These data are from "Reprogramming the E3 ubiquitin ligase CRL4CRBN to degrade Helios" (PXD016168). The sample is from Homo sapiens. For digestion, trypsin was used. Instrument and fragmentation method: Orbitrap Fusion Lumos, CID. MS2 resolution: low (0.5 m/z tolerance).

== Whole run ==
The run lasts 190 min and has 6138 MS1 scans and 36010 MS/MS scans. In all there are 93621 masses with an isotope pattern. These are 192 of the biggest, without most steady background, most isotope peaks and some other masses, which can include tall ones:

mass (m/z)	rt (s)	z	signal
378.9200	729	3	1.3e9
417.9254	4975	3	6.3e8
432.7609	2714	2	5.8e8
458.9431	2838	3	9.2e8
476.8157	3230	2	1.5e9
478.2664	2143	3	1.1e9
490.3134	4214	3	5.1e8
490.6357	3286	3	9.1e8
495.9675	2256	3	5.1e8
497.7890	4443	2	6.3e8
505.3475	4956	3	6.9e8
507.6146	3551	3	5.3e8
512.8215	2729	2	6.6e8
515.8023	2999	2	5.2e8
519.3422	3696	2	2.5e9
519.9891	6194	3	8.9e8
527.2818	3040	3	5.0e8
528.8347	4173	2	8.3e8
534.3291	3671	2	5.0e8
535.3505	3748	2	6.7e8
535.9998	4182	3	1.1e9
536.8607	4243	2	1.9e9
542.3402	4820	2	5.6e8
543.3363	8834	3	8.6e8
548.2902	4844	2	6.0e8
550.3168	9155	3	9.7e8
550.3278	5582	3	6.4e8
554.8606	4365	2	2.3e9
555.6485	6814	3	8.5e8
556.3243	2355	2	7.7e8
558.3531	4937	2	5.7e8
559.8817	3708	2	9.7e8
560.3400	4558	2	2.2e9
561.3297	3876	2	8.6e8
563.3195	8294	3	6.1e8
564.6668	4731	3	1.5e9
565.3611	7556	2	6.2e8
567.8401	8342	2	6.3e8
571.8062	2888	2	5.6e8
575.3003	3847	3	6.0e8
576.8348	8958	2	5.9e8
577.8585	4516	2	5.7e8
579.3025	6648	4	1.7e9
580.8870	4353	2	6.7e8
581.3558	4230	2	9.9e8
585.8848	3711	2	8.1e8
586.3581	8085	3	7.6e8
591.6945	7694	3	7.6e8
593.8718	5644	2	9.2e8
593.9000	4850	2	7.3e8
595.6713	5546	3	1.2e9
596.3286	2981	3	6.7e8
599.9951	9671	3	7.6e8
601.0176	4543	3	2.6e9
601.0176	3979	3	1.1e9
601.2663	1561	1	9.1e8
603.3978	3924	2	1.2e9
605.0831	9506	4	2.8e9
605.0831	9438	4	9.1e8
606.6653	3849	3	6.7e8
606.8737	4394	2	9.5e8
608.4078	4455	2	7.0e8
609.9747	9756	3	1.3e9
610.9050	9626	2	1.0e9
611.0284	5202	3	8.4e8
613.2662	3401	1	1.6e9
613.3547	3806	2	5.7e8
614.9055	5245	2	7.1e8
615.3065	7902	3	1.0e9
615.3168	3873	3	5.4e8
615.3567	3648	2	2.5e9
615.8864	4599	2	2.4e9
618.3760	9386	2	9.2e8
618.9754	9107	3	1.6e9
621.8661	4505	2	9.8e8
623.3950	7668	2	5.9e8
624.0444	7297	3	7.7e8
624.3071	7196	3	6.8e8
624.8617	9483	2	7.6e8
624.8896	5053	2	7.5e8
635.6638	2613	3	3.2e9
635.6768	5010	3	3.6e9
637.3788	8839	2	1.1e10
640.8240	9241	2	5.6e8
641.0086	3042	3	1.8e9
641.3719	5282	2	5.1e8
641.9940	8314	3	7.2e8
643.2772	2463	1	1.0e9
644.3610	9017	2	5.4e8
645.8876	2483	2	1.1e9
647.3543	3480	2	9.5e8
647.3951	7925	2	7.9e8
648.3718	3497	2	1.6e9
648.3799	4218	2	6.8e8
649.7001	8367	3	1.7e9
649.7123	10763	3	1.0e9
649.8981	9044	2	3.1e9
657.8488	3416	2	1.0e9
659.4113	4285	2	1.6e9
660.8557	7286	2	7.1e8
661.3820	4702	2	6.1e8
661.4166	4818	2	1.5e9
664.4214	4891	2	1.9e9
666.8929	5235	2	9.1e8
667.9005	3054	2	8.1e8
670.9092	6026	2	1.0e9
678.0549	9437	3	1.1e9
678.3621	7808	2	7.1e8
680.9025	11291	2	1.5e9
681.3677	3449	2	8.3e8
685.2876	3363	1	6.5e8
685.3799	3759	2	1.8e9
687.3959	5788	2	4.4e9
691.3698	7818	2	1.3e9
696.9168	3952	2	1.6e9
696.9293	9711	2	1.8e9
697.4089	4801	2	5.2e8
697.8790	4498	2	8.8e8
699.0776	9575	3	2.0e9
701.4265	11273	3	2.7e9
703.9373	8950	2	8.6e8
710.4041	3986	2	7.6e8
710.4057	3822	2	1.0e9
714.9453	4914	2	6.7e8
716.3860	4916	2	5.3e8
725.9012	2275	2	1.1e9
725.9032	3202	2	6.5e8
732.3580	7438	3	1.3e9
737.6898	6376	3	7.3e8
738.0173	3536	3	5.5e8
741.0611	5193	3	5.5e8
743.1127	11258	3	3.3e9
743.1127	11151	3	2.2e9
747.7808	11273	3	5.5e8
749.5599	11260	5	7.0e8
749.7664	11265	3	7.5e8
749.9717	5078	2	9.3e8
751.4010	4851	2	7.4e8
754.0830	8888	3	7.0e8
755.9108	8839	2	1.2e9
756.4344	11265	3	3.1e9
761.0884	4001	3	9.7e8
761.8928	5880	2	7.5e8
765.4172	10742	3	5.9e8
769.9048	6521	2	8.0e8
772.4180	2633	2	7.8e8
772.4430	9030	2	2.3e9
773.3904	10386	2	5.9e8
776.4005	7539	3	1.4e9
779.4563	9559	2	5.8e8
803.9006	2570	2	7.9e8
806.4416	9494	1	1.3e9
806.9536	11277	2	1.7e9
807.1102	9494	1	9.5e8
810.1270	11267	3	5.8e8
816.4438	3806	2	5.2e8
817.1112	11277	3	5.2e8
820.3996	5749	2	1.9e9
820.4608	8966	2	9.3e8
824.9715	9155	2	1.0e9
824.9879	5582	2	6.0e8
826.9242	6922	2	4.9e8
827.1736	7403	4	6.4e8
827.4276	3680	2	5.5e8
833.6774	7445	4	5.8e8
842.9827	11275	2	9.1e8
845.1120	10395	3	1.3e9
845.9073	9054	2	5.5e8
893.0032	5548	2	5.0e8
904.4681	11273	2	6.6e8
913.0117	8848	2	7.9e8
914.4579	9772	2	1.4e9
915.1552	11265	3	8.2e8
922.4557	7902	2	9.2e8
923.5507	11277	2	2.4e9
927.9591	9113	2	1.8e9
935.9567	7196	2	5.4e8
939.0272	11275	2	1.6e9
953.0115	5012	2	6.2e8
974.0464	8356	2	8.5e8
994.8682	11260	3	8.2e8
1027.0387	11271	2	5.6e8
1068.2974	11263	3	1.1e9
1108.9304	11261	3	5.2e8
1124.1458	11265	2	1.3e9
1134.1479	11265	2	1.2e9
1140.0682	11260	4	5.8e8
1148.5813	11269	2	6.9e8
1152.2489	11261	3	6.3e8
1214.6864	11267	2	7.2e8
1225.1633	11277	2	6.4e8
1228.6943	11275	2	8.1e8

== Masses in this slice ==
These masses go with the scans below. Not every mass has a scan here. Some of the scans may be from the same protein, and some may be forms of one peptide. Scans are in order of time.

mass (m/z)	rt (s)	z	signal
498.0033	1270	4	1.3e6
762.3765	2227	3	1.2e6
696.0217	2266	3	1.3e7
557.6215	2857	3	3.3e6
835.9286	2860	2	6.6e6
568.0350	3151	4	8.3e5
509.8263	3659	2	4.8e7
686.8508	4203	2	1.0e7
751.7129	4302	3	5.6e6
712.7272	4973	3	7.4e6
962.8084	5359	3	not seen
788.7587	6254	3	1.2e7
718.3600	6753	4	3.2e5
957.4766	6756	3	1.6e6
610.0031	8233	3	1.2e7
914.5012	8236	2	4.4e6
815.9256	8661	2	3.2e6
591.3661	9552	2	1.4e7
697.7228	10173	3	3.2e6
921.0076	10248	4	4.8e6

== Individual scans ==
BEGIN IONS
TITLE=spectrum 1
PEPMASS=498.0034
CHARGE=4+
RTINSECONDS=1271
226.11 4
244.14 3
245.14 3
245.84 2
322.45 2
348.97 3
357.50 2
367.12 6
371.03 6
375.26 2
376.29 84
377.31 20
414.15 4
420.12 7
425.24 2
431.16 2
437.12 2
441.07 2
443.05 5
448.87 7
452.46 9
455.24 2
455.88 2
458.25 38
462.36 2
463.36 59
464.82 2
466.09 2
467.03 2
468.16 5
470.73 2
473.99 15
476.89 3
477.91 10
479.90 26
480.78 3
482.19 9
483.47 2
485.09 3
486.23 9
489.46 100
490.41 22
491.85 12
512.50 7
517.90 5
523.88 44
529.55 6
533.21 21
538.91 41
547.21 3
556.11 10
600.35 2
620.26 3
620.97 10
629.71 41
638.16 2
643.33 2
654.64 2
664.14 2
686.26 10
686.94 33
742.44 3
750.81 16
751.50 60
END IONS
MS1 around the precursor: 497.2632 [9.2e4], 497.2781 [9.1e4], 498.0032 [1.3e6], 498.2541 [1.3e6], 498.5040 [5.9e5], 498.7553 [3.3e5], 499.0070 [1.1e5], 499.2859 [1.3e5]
Fragment annotation: 376.29 -> y1 +K[+229.1629], 489.46 -> y2 +L, 512.50 -> b6++, 556.11 -> b7++ +S, 629.71 -> b8++ +M[+15.9949], 686.26 -> b9++ +N, 458.25 -> b9+++, 750.81 -> b10++ +E, 538.91 -> b11+++ +L, 486.23 -> a2, 377.31 -> y1 M+1, 490.41 -> y2 M+1
Putative IDs:
#1 [+229.1629]-HFEEHNSM[+15.9949]NELK[+229.1629] (99%)

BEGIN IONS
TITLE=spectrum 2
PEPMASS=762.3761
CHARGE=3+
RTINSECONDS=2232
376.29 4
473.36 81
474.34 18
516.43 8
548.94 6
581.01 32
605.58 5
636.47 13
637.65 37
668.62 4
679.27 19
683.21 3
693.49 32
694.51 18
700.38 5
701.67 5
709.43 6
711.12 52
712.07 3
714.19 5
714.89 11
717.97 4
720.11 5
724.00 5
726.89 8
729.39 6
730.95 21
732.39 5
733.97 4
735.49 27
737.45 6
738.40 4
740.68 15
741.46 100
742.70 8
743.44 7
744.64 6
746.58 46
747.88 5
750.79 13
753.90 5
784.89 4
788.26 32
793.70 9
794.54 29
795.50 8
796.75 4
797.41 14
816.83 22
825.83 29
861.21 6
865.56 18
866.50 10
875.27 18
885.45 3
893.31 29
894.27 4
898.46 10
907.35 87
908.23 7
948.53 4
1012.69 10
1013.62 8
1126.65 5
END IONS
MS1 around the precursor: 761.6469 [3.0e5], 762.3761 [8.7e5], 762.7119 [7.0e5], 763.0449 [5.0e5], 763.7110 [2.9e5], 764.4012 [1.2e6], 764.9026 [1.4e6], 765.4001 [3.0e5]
Fragment annotation: 376.29 -> y1 +K[+229.1629], 473.36 -> y2 +P, 636.47 -> y3 +Y, 693.49 -> y4 +G, 794.54 -> y5 +T, 865.56 -> y6 +A, 1012.69 -> y7 +M[+15.9949], 743.44 -> b5, 516.43 -> b7++ +C[+57.0215]Q, 581.01 -> b8++ +E, 637.65 -> b9++ +L, 711.12 -> b10++ +M[+15.9949], 746.58 -> b11++ +A, 825.83 -> b13++ +TG, 907.35 -> b14++ +Y, 885.45 -> b6-H2O, 474.34 -> y2 M+1, 694.51 -> y4 M+1, 795.50 -> y5 M+1, 866.50 -> y6 M+1, 1013.62 -> y7 M+1
Putative IDs:
#1 [+229.1629]-AASM[+15.9949]HC[+57.0215]QELM[+15.9949]ATGYPK[+229.1629] (99%)

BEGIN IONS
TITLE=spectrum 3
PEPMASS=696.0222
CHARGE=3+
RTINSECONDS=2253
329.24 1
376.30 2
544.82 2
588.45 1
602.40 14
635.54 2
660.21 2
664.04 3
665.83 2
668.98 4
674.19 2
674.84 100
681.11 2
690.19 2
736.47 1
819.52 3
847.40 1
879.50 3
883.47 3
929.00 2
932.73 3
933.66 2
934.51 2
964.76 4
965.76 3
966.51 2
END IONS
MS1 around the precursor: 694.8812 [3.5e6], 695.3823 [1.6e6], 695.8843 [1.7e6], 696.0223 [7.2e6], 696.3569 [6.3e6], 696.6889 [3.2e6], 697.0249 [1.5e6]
Fragment annotation: 883.47 -> y5, 879.50 -> y12++, 544.82 -> b7++, 602.40 -> b8++ +D, 690.19 -> precursor-H2O+++
Putative IDs:
#1 [+229.1629]-VLTNC[+57.0215]RDDM[+15.9949]TC[+57.0215]VK[+229.1629] (90%)

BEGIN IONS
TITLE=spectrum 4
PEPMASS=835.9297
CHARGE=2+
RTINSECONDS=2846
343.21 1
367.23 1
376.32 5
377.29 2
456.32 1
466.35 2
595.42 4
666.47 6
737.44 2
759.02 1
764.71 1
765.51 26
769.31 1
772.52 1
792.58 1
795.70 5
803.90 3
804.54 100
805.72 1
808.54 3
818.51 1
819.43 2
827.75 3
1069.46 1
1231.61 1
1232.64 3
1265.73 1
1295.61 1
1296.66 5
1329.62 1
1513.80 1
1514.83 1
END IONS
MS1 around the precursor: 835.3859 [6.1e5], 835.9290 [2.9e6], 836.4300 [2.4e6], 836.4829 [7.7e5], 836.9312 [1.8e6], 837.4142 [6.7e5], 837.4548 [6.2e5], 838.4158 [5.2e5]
Fragment annotation: 376.32 -> y1 +K[+229.1629], 804.54 -> b5, 1295.61 -> b9, 805.72 -> b5 M+1
Putative IDs:
#1 [+229.1629]-LLM[+15.9949]NSC[+57.0215]SEDK[+229.1629] (90%)

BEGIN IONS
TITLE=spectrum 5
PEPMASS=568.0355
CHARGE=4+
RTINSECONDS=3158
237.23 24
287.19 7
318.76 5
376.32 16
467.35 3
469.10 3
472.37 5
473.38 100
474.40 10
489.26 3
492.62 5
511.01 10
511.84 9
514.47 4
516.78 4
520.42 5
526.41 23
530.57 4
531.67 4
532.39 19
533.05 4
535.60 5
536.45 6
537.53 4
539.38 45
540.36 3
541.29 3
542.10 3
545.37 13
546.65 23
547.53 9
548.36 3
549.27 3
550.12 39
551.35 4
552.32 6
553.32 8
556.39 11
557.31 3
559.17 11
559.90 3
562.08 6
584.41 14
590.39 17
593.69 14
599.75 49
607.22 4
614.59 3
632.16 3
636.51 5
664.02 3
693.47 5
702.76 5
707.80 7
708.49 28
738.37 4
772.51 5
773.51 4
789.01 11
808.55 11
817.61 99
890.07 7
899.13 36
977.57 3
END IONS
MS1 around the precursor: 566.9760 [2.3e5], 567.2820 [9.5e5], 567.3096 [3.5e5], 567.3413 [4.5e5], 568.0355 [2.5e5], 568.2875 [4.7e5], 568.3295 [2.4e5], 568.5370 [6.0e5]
Compared with scan 2, this peptide measures about 15.99 Da lighter. The peaks in common include that scan's y1, y2, y3 and y4. Moved by the same mass, divided by the ion's charge: scan 2's b11++ to 738.37, b13++ to 817.61, b14++ to 899.13.
Fragment annotation: 376.32 -> y1 +K[+229.1629], 473.38 -> y2 +P, 237.23 -> y2++, 636.51 -> y3 +Y, 693.47 -> y4 +G, 590.39 -> b4, 738.37 -> b11++, 789.01 -> b12++ +T, 817.61 -> b13++ +G, 899.13 -> b14++ +Y, 808.55 -> b13-H2O++, 474.40 -> y2 M+1
Putative IDs:
#1 [+229.1629]-AASMHC[+57.0215]QELM[+15.9949]ATGYPK[+229.1629] (80%)
#2 [+229.1629]-AASM[+15.9949]HC[+57.0215]QELMATGYPK[+229.1629] (10%)

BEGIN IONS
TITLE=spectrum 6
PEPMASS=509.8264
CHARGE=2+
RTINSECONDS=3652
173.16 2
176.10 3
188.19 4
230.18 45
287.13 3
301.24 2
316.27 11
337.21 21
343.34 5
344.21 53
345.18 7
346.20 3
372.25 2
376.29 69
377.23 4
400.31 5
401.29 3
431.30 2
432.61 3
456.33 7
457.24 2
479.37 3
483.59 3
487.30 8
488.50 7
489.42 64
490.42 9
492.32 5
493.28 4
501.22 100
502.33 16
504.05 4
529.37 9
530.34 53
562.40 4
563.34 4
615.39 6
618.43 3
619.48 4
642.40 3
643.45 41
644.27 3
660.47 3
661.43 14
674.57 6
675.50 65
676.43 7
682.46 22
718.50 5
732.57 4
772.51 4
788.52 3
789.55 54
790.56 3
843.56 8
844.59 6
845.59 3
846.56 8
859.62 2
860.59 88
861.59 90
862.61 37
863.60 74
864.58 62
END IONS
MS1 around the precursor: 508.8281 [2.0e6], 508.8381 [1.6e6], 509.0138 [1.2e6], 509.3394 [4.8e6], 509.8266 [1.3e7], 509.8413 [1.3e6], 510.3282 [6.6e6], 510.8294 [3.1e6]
Fragment annotation: 343.34 -> b1 +[+229.1629]-L, 618.43 -> b4 +TSS, 501.22 -> precursor-H2O++
Putative IDs:
#1 [+229.1629]-LTSSILR (25%)
#2 [+229.1629]-AVSRLSR at M+1 (5%)

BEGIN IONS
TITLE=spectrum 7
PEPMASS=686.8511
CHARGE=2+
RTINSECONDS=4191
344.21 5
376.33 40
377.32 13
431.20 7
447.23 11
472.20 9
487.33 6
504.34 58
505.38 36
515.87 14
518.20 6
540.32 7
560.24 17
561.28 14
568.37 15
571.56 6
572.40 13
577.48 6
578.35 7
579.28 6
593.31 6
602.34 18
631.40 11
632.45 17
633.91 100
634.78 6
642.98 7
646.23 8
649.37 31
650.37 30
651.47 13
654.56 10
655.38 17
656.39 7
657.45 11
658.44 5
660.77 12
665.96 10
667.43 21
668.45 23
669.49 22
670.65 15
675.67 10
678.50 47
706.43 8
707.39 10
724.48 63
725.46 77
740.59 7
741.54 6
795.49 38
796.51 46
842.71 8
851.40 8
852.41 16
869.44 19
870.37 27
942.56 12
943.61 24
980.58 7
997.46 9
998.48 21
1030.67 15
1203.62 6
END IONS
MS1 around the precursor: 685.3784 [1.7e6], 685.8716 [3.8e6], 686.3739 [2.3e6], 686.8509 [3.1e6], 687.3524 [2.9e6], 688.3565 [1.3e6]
Fragment annotation: 376.33 -> y1 +K[+229.1629], 504.34 -> y2 +Q, 667.43 -> y3 +Y, 724.48 -> y4 +G, 795.49 -> y5 +A, 942.56 -> y6 +F, 344.21 -> b3 +DDL, 431.20 -> b4 +S, 578.35 -> b5 +F, 649.37 -> b6 +A, 869.44 -> b8 +GY, 997.46 -> b9 +Q, 487.33 -> y2-NH3, 707.39 -> y4-NH3, 560.24 -> b5-H2O, 631.40 -> b6-H2O, 851.40 -> b8-H2O, 980.58 -> b9-NH3, 706.43 -> b7 or y4-H2O, 377.32 -> y1 M+1
Putative IDs:
#1 DDLSFAGYQK[+229.1629] (99%)

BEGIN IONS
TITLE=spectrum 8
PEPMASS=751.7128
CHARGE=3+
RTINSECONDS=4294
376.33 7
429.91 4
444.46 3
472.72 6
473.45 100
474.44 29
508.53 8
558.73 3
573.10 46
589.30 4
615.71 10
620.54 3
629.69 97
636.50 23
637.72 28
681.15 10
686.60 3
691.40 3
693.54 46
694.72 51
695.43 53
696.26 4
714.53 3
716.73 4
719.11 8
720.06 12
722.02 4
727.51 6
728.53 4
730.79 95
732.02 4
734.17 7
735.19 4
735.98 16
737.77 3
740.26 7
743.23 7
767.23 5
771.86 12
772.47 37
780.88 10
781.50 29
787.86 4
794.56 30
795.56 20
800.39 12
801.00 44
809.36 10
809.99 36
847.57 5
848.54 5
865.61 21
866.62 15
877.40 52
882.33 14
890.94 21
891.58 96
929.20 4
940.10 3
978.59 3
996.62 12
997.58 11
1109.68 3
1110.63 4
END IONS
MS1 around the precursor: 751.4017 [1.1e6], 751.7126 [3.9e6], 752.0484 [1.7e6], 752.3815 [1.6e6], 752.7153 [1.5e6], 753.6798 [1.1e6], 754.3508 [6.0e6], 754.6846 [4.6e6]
Against scan 2, the neutral mass is about 31.99 Da lighter. The peaks in common include that scan's y1, y2, y3, y4, y5 and y6. Shifted by that mass, divided by the ion's charge: scan 2's b10++ to 694.72, b11++ to 730.79, b13++ to 809.36, b14++ to 890.94.
Fragment annotation: 376.33 -> y1 +K[+229.1629], 473.45 -> y2 +P, 636.50 -> y3 +Y, 693.54 -> y4 +G, 794.56 -> y5 +T, 865.61 -> y6 +A, 996.62 -> y7 +M, 1109.68 -> y8 +L, 727.51 -> b5, 573.10 -> b8++ +C[+57.0215]QE, 629.69 -> b9++ +L, 694.72 -> b10++ +M, 730.79 -> b11++ +A, 780.88 -> b12++ +T, 809.36 -> b13++ +G, 890.94 -> b14++ +Y, 847.57 -> y6-H2O, 848.54 -> y6-NH3, 978.59 -> y7-H2O, 771.86 -> b12-H2O++, 800.39 -> b13-H2O++, 474.44 -> y2 M+1, 728.53 -> b5 M+1, 795.56 -> y5 M+1, 866.62 -> y6 M+1
Putative IDs:
#1 [+229.1629]-AASMHC[+57.0215]QELMATGYPK[+229.1629] (99%)

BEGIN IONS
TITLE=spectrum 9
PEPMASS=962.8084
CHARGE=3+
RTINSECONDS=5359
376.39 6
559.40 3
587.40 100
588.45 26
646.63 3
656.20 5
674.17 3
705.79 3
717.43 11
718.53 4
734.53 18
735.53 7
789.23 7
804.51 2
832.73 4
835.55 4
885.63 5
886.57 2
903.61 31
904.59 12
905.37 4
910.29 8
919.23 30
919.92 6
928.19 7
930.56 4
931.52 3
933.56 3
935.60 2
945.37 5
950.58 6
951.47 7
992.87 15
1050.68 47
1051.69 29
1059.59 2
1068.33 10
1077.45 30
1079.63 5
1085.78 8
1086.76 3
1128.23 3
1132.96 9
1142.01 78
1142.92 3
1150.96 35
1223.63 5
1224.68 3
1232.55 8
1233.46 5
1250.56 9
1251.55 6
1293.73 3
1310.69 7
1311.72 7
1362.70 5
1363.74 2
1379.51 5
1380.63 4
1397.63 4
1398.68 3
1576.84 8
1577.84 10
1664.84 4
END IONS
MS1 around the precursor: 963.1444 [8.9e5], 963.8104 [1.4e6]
Fragment annotation: 376.39 -> y1 +K[+229.1629], 587.40 -> y3 +PN, 734.53 -> y4 +F, 835.55 -> y5 +T, 950.58 -> y6 +D, 1079.63 -> y7 +E, 1223.63 -> y9 +GS, 1310.69 -> y10 +S, 919.23 -> y15++, 992.87 -> y16++ +M[+15.9949], 1085.78 -> y18++ +SV, 559.40 -> b3 +[+229.1629]-VTE, 717.43 -> b5 +SA, 804.51 -> b6 +S, 903.61 -> b7 +V, 1050.68 -> b8 +M[+15.9949], 1362.70 -> b11 +PSQ, 1576.84 -> b13 +DV, 1077.45 -> b19++, 1150.96 -> b20++ +F, 933.56 -> y6-NH3, 1293.73 -> y10-NH3, 910.29 -> y15-H2O++, 885.63 -> b7-H2O, 1068.33 -> b19-H2O++, 1142.01 -> b20-H2O++, 588.45 -> y3 M+1, 718.53 -> b5 M+1, 735.53 -> y4 M+1, 886.57 -> b7-H2O M+1, 1051.69 -> b8 M+1, 1224.68 -> y9 M+1, 1311.72 -> y10 M+1, 1363.74 -> b11 M+1, 1577.84 -> b13 M+1
Putative IDs:
#1 [+229.1629]-VTESASVM[+15.9949]PSQDVSGSEDTFPNK[+229.1629] (99%)

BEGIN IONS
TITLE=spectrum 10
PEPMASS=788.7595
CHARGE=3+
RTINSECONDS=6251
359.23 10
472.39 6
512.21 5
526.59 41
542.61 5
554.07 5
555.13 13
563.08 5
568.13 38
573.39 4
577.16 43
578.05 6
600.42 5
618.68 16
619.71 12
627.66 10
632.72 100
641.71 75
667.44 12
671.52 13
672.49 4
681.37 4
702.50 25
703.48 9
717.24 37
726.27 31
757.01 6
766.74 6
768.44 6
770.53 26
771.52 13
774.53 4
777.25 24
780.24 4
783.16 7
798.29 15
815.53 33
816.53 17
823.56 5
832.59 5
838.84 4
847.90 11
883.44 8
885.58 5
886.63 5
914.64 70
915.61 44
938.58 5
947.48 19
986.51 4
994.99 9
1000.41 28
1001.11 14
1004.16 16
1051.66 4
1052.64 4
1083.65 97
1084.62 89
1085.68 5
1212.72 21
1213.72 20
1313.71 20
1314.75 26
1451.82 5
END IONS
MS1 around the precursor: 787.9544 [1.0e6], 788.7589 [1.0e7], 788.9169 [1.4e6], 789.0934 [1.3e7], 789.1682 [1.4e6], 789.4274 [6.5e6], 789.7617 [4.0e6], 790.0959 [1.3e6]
Fragment annotation: 472.39 -> y4, 600.42 -> y5 +Q, 671.52 -> y6 +A, 770.53 -> y7 +V, 885.58 -> y8 +D, 986.51 -> y9 +T, 1083.65 -> y10 +P, 542.61 -> y10++, 1212.72 -> y11 +E, 1313.71 -> y12 +T, 726.27 -> y13++ +H, 555.13 -> y15+++ +LV, 573.39 -> b3 +[+229.1629]-ETI, 702.50 -> b4 +E, 815.53 -> b5 +L, 914.64 -> b6 +V, 1051.66 -> b7 +H, 526.59 -> b7++, 577.16 -> b8++ +T, 641.71 -> b9++ +E, 798.29 -> b12++ +PTD, 847.90 -> b13++ +V, 947.48 -> b15++ +AQ, 886.63 -> a6, 359.23 -> y3 or b1, 672.49 -> y6 M+1, 703.48 -> b4 M+1, 771.52 -> y7 M+1, 816.53 -> b5 M+1, 915.61 -> b6 M+1, 1213.72 -> y11 M+1
Putative IDs:
#1 [+229.1629]-ETIELVHTEPTDVAQLPSR (99%)

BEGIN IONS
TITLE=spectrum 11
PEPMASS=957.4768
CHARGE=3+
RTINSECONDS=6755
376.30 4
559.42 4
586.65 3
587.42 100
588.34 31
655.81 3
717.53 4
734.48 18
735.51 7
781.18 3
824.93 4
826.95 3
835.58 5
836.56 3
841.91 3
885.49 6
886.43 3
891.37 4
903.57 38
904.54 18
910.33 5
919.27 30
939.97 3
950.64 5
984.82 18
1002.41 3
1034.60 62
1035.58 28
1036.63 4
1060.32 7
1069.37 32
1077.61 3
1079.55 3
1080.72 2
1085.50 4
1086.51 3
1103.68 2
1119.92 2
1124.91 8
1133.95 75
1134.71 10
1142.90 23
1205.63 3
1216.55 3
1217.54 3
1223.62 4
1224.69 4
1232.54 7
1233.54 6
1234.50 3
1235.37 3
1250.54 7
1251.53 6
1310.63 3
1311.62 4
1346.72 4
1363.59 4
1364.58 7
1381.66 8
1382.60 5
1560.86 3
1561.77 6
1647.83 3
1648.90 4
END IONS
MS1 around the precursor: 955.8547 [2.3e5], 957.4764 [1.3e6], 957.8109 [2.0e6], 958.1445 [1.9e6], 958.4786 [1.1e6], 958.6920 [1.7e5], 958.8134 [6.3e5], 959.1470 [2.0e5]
Relative to scan 9, this peptide measures about 15.99 Da lighter. Shared peaks include that scan's y3, y4, y5, y6, y7, y9, y10 and y15++. Shifted by that mass, divided by the ion's charge: scan 9's b8 to 1034.60, b11 to 1346.72, b13 to 1560.86, b19++ to 1069.37, b20++ to 1142.90.
Fragment annotation: 376.30 -> y1 +K[+229.1629], 587.42 -> y3 +PN, 734.48 -> y4 +F, 835.58 -> y5 +T, 950.64 -> y6 +D, 1079.55 -> y7 +E, 1223.62 -> y9 +GS, 1310.63 -> y10 +S, 826.95 -> y13++ +QDV, 919.27 -> y15++ +PS, 984.82 -> y16++ +M, 1077.61 -> y18++ +SV, 559.42 -> b3 +[+229.1629]-VTE, 903.57 -> b7, 1034.60 -> b8 +M, 1346.72 -> b11 +PSQ, 1560.86 -> b13 +DV, 781.18 -> b13++, 1647.83 -> b14 +S, 1069.37 -> b19++, 1142.90 -> b20++ +F, 1205.63 -> y9-H2O, 885.49 -> b7-H2O, 1133.95 -> b20-H2O++, 588.34 -> y3 M+1, 735.51 -> y4 M+1, 836.56 -> y5 M+1, 886.43 -> b7-H2O M+1, 904.54 -> b7 M+1, 1035.58 -> b8 M+1, 1080.72 -> y7 M+1
Putative IDs:
#1 [+229.1629]-VTESASVMPSQDVSGSEDTFPNK[+229.1629] (99%)

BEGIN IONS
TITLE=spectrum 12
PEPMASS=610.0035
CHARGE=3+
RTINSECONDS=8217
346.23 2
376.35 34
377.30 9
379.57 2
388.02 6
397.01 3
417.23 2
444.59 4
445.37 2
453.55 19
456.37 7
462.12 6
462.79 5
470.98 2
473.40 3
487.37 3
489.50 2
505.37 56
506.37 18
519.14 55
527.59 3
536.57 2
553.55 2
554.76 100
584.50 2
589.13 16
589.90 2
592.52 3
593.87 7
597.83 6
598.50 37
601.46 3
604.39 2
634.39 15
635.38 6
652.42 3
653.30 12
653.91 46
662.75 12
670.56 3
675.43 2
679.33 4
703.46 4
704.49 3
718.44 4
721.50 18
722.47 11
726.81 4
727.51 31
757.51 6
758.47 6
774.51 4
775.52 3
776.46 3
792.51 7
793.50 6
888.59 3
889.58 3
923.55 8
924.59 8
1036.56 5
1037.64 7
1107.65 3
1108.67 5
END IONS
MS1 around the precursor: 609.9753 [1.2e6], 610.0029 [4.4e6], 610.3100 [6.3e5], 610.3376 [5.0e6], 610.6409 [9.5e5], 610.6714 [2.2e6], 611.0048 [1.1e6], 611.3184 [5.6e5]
Fragment annotation: 376.35 -> y1 +K[+229.1629], 505.37 -> y2 +E, 634.39 -> y3 +E, 721.50 -> y4 +S, 792.51 -> y5 +A, 675.43 -> b4, 776.46 -> b5 +T, 923.55 -> b6 +F, 1036.56 -> b7 +I, 519.14 -> b7++, 1107.65 -> b8 +A, 554.76 -> b8++, 662.75 -> b10++ +SE, 487.37 -> y2-H2O, 703.46 -> y4-H2O, 774.51 -> y5-H2O, 888.59 -> y6-NH3, 473.40 -> b2-H2O, 758.47 -> b5-H2O, 589.13 -> b9-H2O++, 653.30 -> b10-H2O++, 453.55 -> y6++ or b6-H2O++, 377.30 -> y1 M+1, 506.37 -> y2 M+1, 635.38 -> y3 M+1, 722.47 -> y4 M+1
Putative IDs:
#1 [+229.1629]-C[+57.0215]TALTFIASEEK[+229.1629] (99%)

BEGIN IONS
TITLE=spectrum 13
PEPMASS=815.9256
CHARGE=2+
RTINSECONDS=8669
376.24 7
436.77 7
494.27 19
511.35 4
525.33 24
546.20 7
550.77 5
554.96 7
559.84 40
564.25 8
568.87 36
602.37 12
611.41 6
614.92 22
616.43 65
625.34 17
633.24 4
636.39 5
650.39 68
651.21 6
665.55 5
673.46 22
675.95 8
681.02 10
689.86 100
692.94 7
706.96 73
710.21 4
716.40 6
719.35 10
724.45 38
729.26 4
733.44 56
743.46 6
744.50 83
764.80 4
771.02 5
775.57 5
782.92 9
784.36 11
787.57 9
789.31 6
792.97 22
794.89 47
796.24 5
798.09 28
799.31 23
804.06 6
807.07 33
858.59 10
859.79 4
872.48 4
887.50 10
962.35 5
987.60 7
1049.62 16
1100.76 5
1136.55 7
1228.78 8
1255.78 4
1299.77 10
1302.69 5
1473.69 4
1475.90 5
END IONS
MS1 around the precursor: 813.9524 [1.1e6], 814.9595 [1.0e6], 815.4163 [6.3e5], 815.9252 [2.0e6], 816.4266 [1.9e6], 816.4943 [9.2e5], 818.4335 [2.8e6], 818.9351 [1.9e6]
Fragment annotation: 719.35 -> y6, 887.50 -> y8 +AP, 1302.69 -> y12, 602.37 -> b3 +[+229.1629]-VSW, 673.46 -> b4 +A, 744.50 -> b5 +A, 1049.62 -> b8 +APH, 525.33 -> b8++, 1136.55 -> b9 +S, 568.87 -> b9++, 625.34 -> b10++ +I, 689.86 -> b11++ +E, 733.44 -> b12++ +S, 564.25 -> y5-H2O, 681.02 -> b11-H2O++, 716.40 -> a5, 787.57 -> a6, 807.07 -> precursor-H2O++
Putative IDs:
#1 [+229.1629]-VSWAAAPHSIESF (99%)

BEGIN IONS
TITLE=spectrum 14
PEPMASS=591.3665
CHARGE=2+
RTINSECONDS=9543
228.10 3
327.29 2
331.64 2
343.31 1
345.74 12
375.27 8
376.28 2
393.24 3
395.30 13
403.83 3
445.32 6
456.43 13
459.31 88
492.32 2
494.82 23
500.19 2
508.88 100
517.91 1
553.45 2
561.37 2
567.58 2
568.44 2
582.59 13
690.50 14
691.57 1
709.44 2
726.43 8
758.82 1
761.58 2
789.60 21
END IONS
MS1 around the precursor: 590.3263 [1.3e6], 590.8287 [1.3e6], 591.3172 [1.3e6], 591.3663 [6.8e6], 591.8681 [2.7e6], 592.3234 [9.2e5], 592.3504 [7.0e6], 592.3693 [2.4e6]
Fragment annotation: no assignments
Putative IDs: no peptide assigned

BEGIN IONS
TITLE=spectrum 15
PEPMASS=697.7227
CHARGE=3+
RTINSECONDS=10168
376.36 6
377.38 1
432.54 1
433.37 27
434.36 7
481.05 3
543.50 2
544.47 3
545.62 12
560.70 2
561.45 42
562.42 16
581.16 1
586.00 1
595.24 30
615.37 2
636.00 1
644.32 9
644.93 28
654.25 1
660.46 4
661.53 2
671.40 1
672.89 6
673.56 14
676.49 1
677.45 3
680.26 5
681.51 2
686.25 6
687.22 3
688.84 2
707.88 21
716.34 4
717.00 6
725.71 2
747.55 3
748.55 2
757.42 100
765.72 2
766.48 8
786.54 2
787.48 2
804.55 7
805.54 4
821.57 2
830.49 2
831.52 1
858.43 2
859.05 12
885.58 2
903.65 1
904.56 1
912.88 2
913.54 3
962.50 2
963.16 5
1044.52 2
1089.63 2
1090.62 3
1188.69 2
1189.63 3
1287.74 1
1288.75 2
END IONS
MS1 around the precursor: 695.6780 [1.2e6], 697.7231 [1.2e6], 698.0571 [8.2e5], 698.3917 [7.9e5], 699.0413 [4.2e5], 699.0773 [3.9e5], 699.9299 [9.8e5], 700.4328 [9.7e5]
Fragment annotation: 376.36 -> y1 +K[+229.1629], 433.37 -> y2 +G, 561.45 -> y3 +Q, 660.46 -> y4 +V, 747.55 -> y5 +S, 804.55 -> y6 +G, 903.65 -> y7 +V, 1089.63 -> b7, 545.62 -> b7++, 1188.69 -> b8 +V, 595.24 -> b8++, 1287.74 -> b9 +V, 644.32 -> b9++, 672.89 -> b10++ +G, 786.54 -> y6-H2O, 787.48 -> y6-NH3, 377.38 -> y1 M+1, 434.36 -> y2 M+1, 562.42 -> y3 M+1, 661.53 -> y4 M+1, 748.55 -> y5 M+1, 805.54 -> y6 M+1
Putative IDs:
#1 [+229.1629]-TLQQMEEVVGSVQGK[+229.1629] (99%)

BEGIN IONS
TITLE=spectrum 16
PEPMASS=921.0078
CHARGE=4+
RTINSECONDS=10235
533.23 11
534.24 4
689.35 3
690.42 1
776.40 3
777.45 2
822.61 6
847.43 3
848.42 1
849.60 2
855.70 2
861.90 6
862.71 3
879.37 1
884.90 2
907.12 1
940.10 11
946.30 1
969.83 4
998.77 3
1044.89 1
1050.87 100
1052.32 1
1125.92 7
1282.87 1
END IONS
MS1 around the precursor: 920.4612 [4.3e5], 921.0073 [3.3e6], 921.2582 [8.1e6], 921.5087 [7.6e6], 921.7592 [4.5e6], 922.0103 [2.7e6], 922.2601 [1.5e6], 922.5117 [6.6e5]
Fragment annotation: 533.23 -> y4, 689.35 -> y5 +R, 776.40 -> y6 +S, 847.43 -> y7 +A, 534.24 -> y4 M+1, 690.42 -> y5 M+1, 777.45 -> y6 M+1, 848.42 -> y7 M+1
Putative IDs:
#1 [+229.1629]-VETPLLLVVNGK[+229.1629]PQGSSSQAVATVASRPQC[+57.0215]E (60%)

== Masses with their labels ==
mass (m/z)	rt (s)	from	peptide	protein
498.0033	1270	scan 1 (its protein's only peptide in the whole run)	[+229.1629]-HFEEHNSM[+15.9949]NELK[+229.1629]	NUSAP1 (rests on one peptide)
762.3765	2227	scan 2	[+229.1629]-AASM[+15.9949]HC[+57.0215]QELM[+15.9949]ATGYPK[+229.1629]	NBAS
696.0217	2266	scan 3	[+229.1629]-VLTNC[+57.0215]RDDM[+15.9949]TC[+57.0215]VK[+229.1629]	ALDH9A1
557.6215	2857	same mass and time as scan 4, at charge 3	[+229.1629]-LLM[+15.9949]NSC[+57.0215]SEDK[+229.1629]	NBAS
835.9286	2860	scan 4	[+229.1629]-LLM[+15.9949]NSC[+57.0215]SEDK[+229.1629]	NBAS
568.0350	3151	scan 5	[+229.1629]-AASMHC[+57.0215]QELM[+15.9949]ATGYPK[+229.1629] (site uncertain)	NBAS
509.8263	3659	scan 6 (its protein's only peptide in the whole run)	[+229.1629]-LTSSILR (only a guess)	ABCC6, if the peptide is right (rests on one peptide)
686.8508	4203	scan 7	DDLSFAGYQK[+229.1629]	TWF2
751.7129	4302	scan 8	[+229.1629]-AASMHC[+57.0215]QELMATGYPK[+229.1629]	NBAS
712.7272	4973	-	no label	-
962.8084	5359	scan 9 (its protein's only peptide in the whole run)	[+229.1629]-VTESASVM[+15.9949]PSQDVSGSEDTFPNK[+229.1629]	SPRTN (rests on one peptide)
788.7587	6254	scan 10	[+229.1629]-ETIELVHTEPTDVAQLPSR	TWF2
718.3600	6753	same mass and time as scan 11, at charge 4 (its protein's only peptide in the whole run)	[+229.1629]-VTESASVMPSQDVSGSEDTFPNK[+229.1629]	SPRTN (rests on one peptide)
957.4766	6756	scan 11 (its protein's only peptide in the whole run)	[+229.1629]-VTESASVMPSQDVSGSEDTFPNK[+229.1629]	SPRTN (rests on one peptide)
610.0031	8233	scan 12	[+229.1629]-C[+57.0215]TALTFIASEEK[+229.1629]	WDR4
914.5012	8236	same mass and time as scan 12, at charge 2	[+229.1629]-C[+57.0215]TALTFIASEEK[+229.1629]	WDR4
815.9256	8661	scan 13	[+229.1629]-VSWAAAPHSIESF	WDR4
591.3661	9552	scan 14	no label	-
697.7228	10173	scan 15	[+229.1629]-TLQQMEEVVGSVQGK[+229.1629]	TTC5
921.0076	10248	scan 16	[+229.1629]-VETPLLLVVNGK[+229.1629]PQGSSSQAVATVASRPQC[+57.0215]E (uncertain)	TTC5, if the peptide is right

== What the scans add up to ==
- Scans 2, 4, 5 and 8: 2 peptides of NBAS subunit of NRZ tethering complex (NBAS, A2RRP1). These scans cover residues 917-926 and 1299-1314 of its 2371 residues.
- Scans 7 and 10: 2 peptides of Twinfilin-2 (TWF2, Q6IBS0). These scans cover residues 127-136 and 210-228 of its 349 residues.
- Scans 12 and 13: 2 peptides of tRNA (guanine-N(7)-)-methyltransferase non-catalytic subunit WDR4 (WDR4, P57081). These scans cover residues 105-116 and 171-183 of its 412 residues.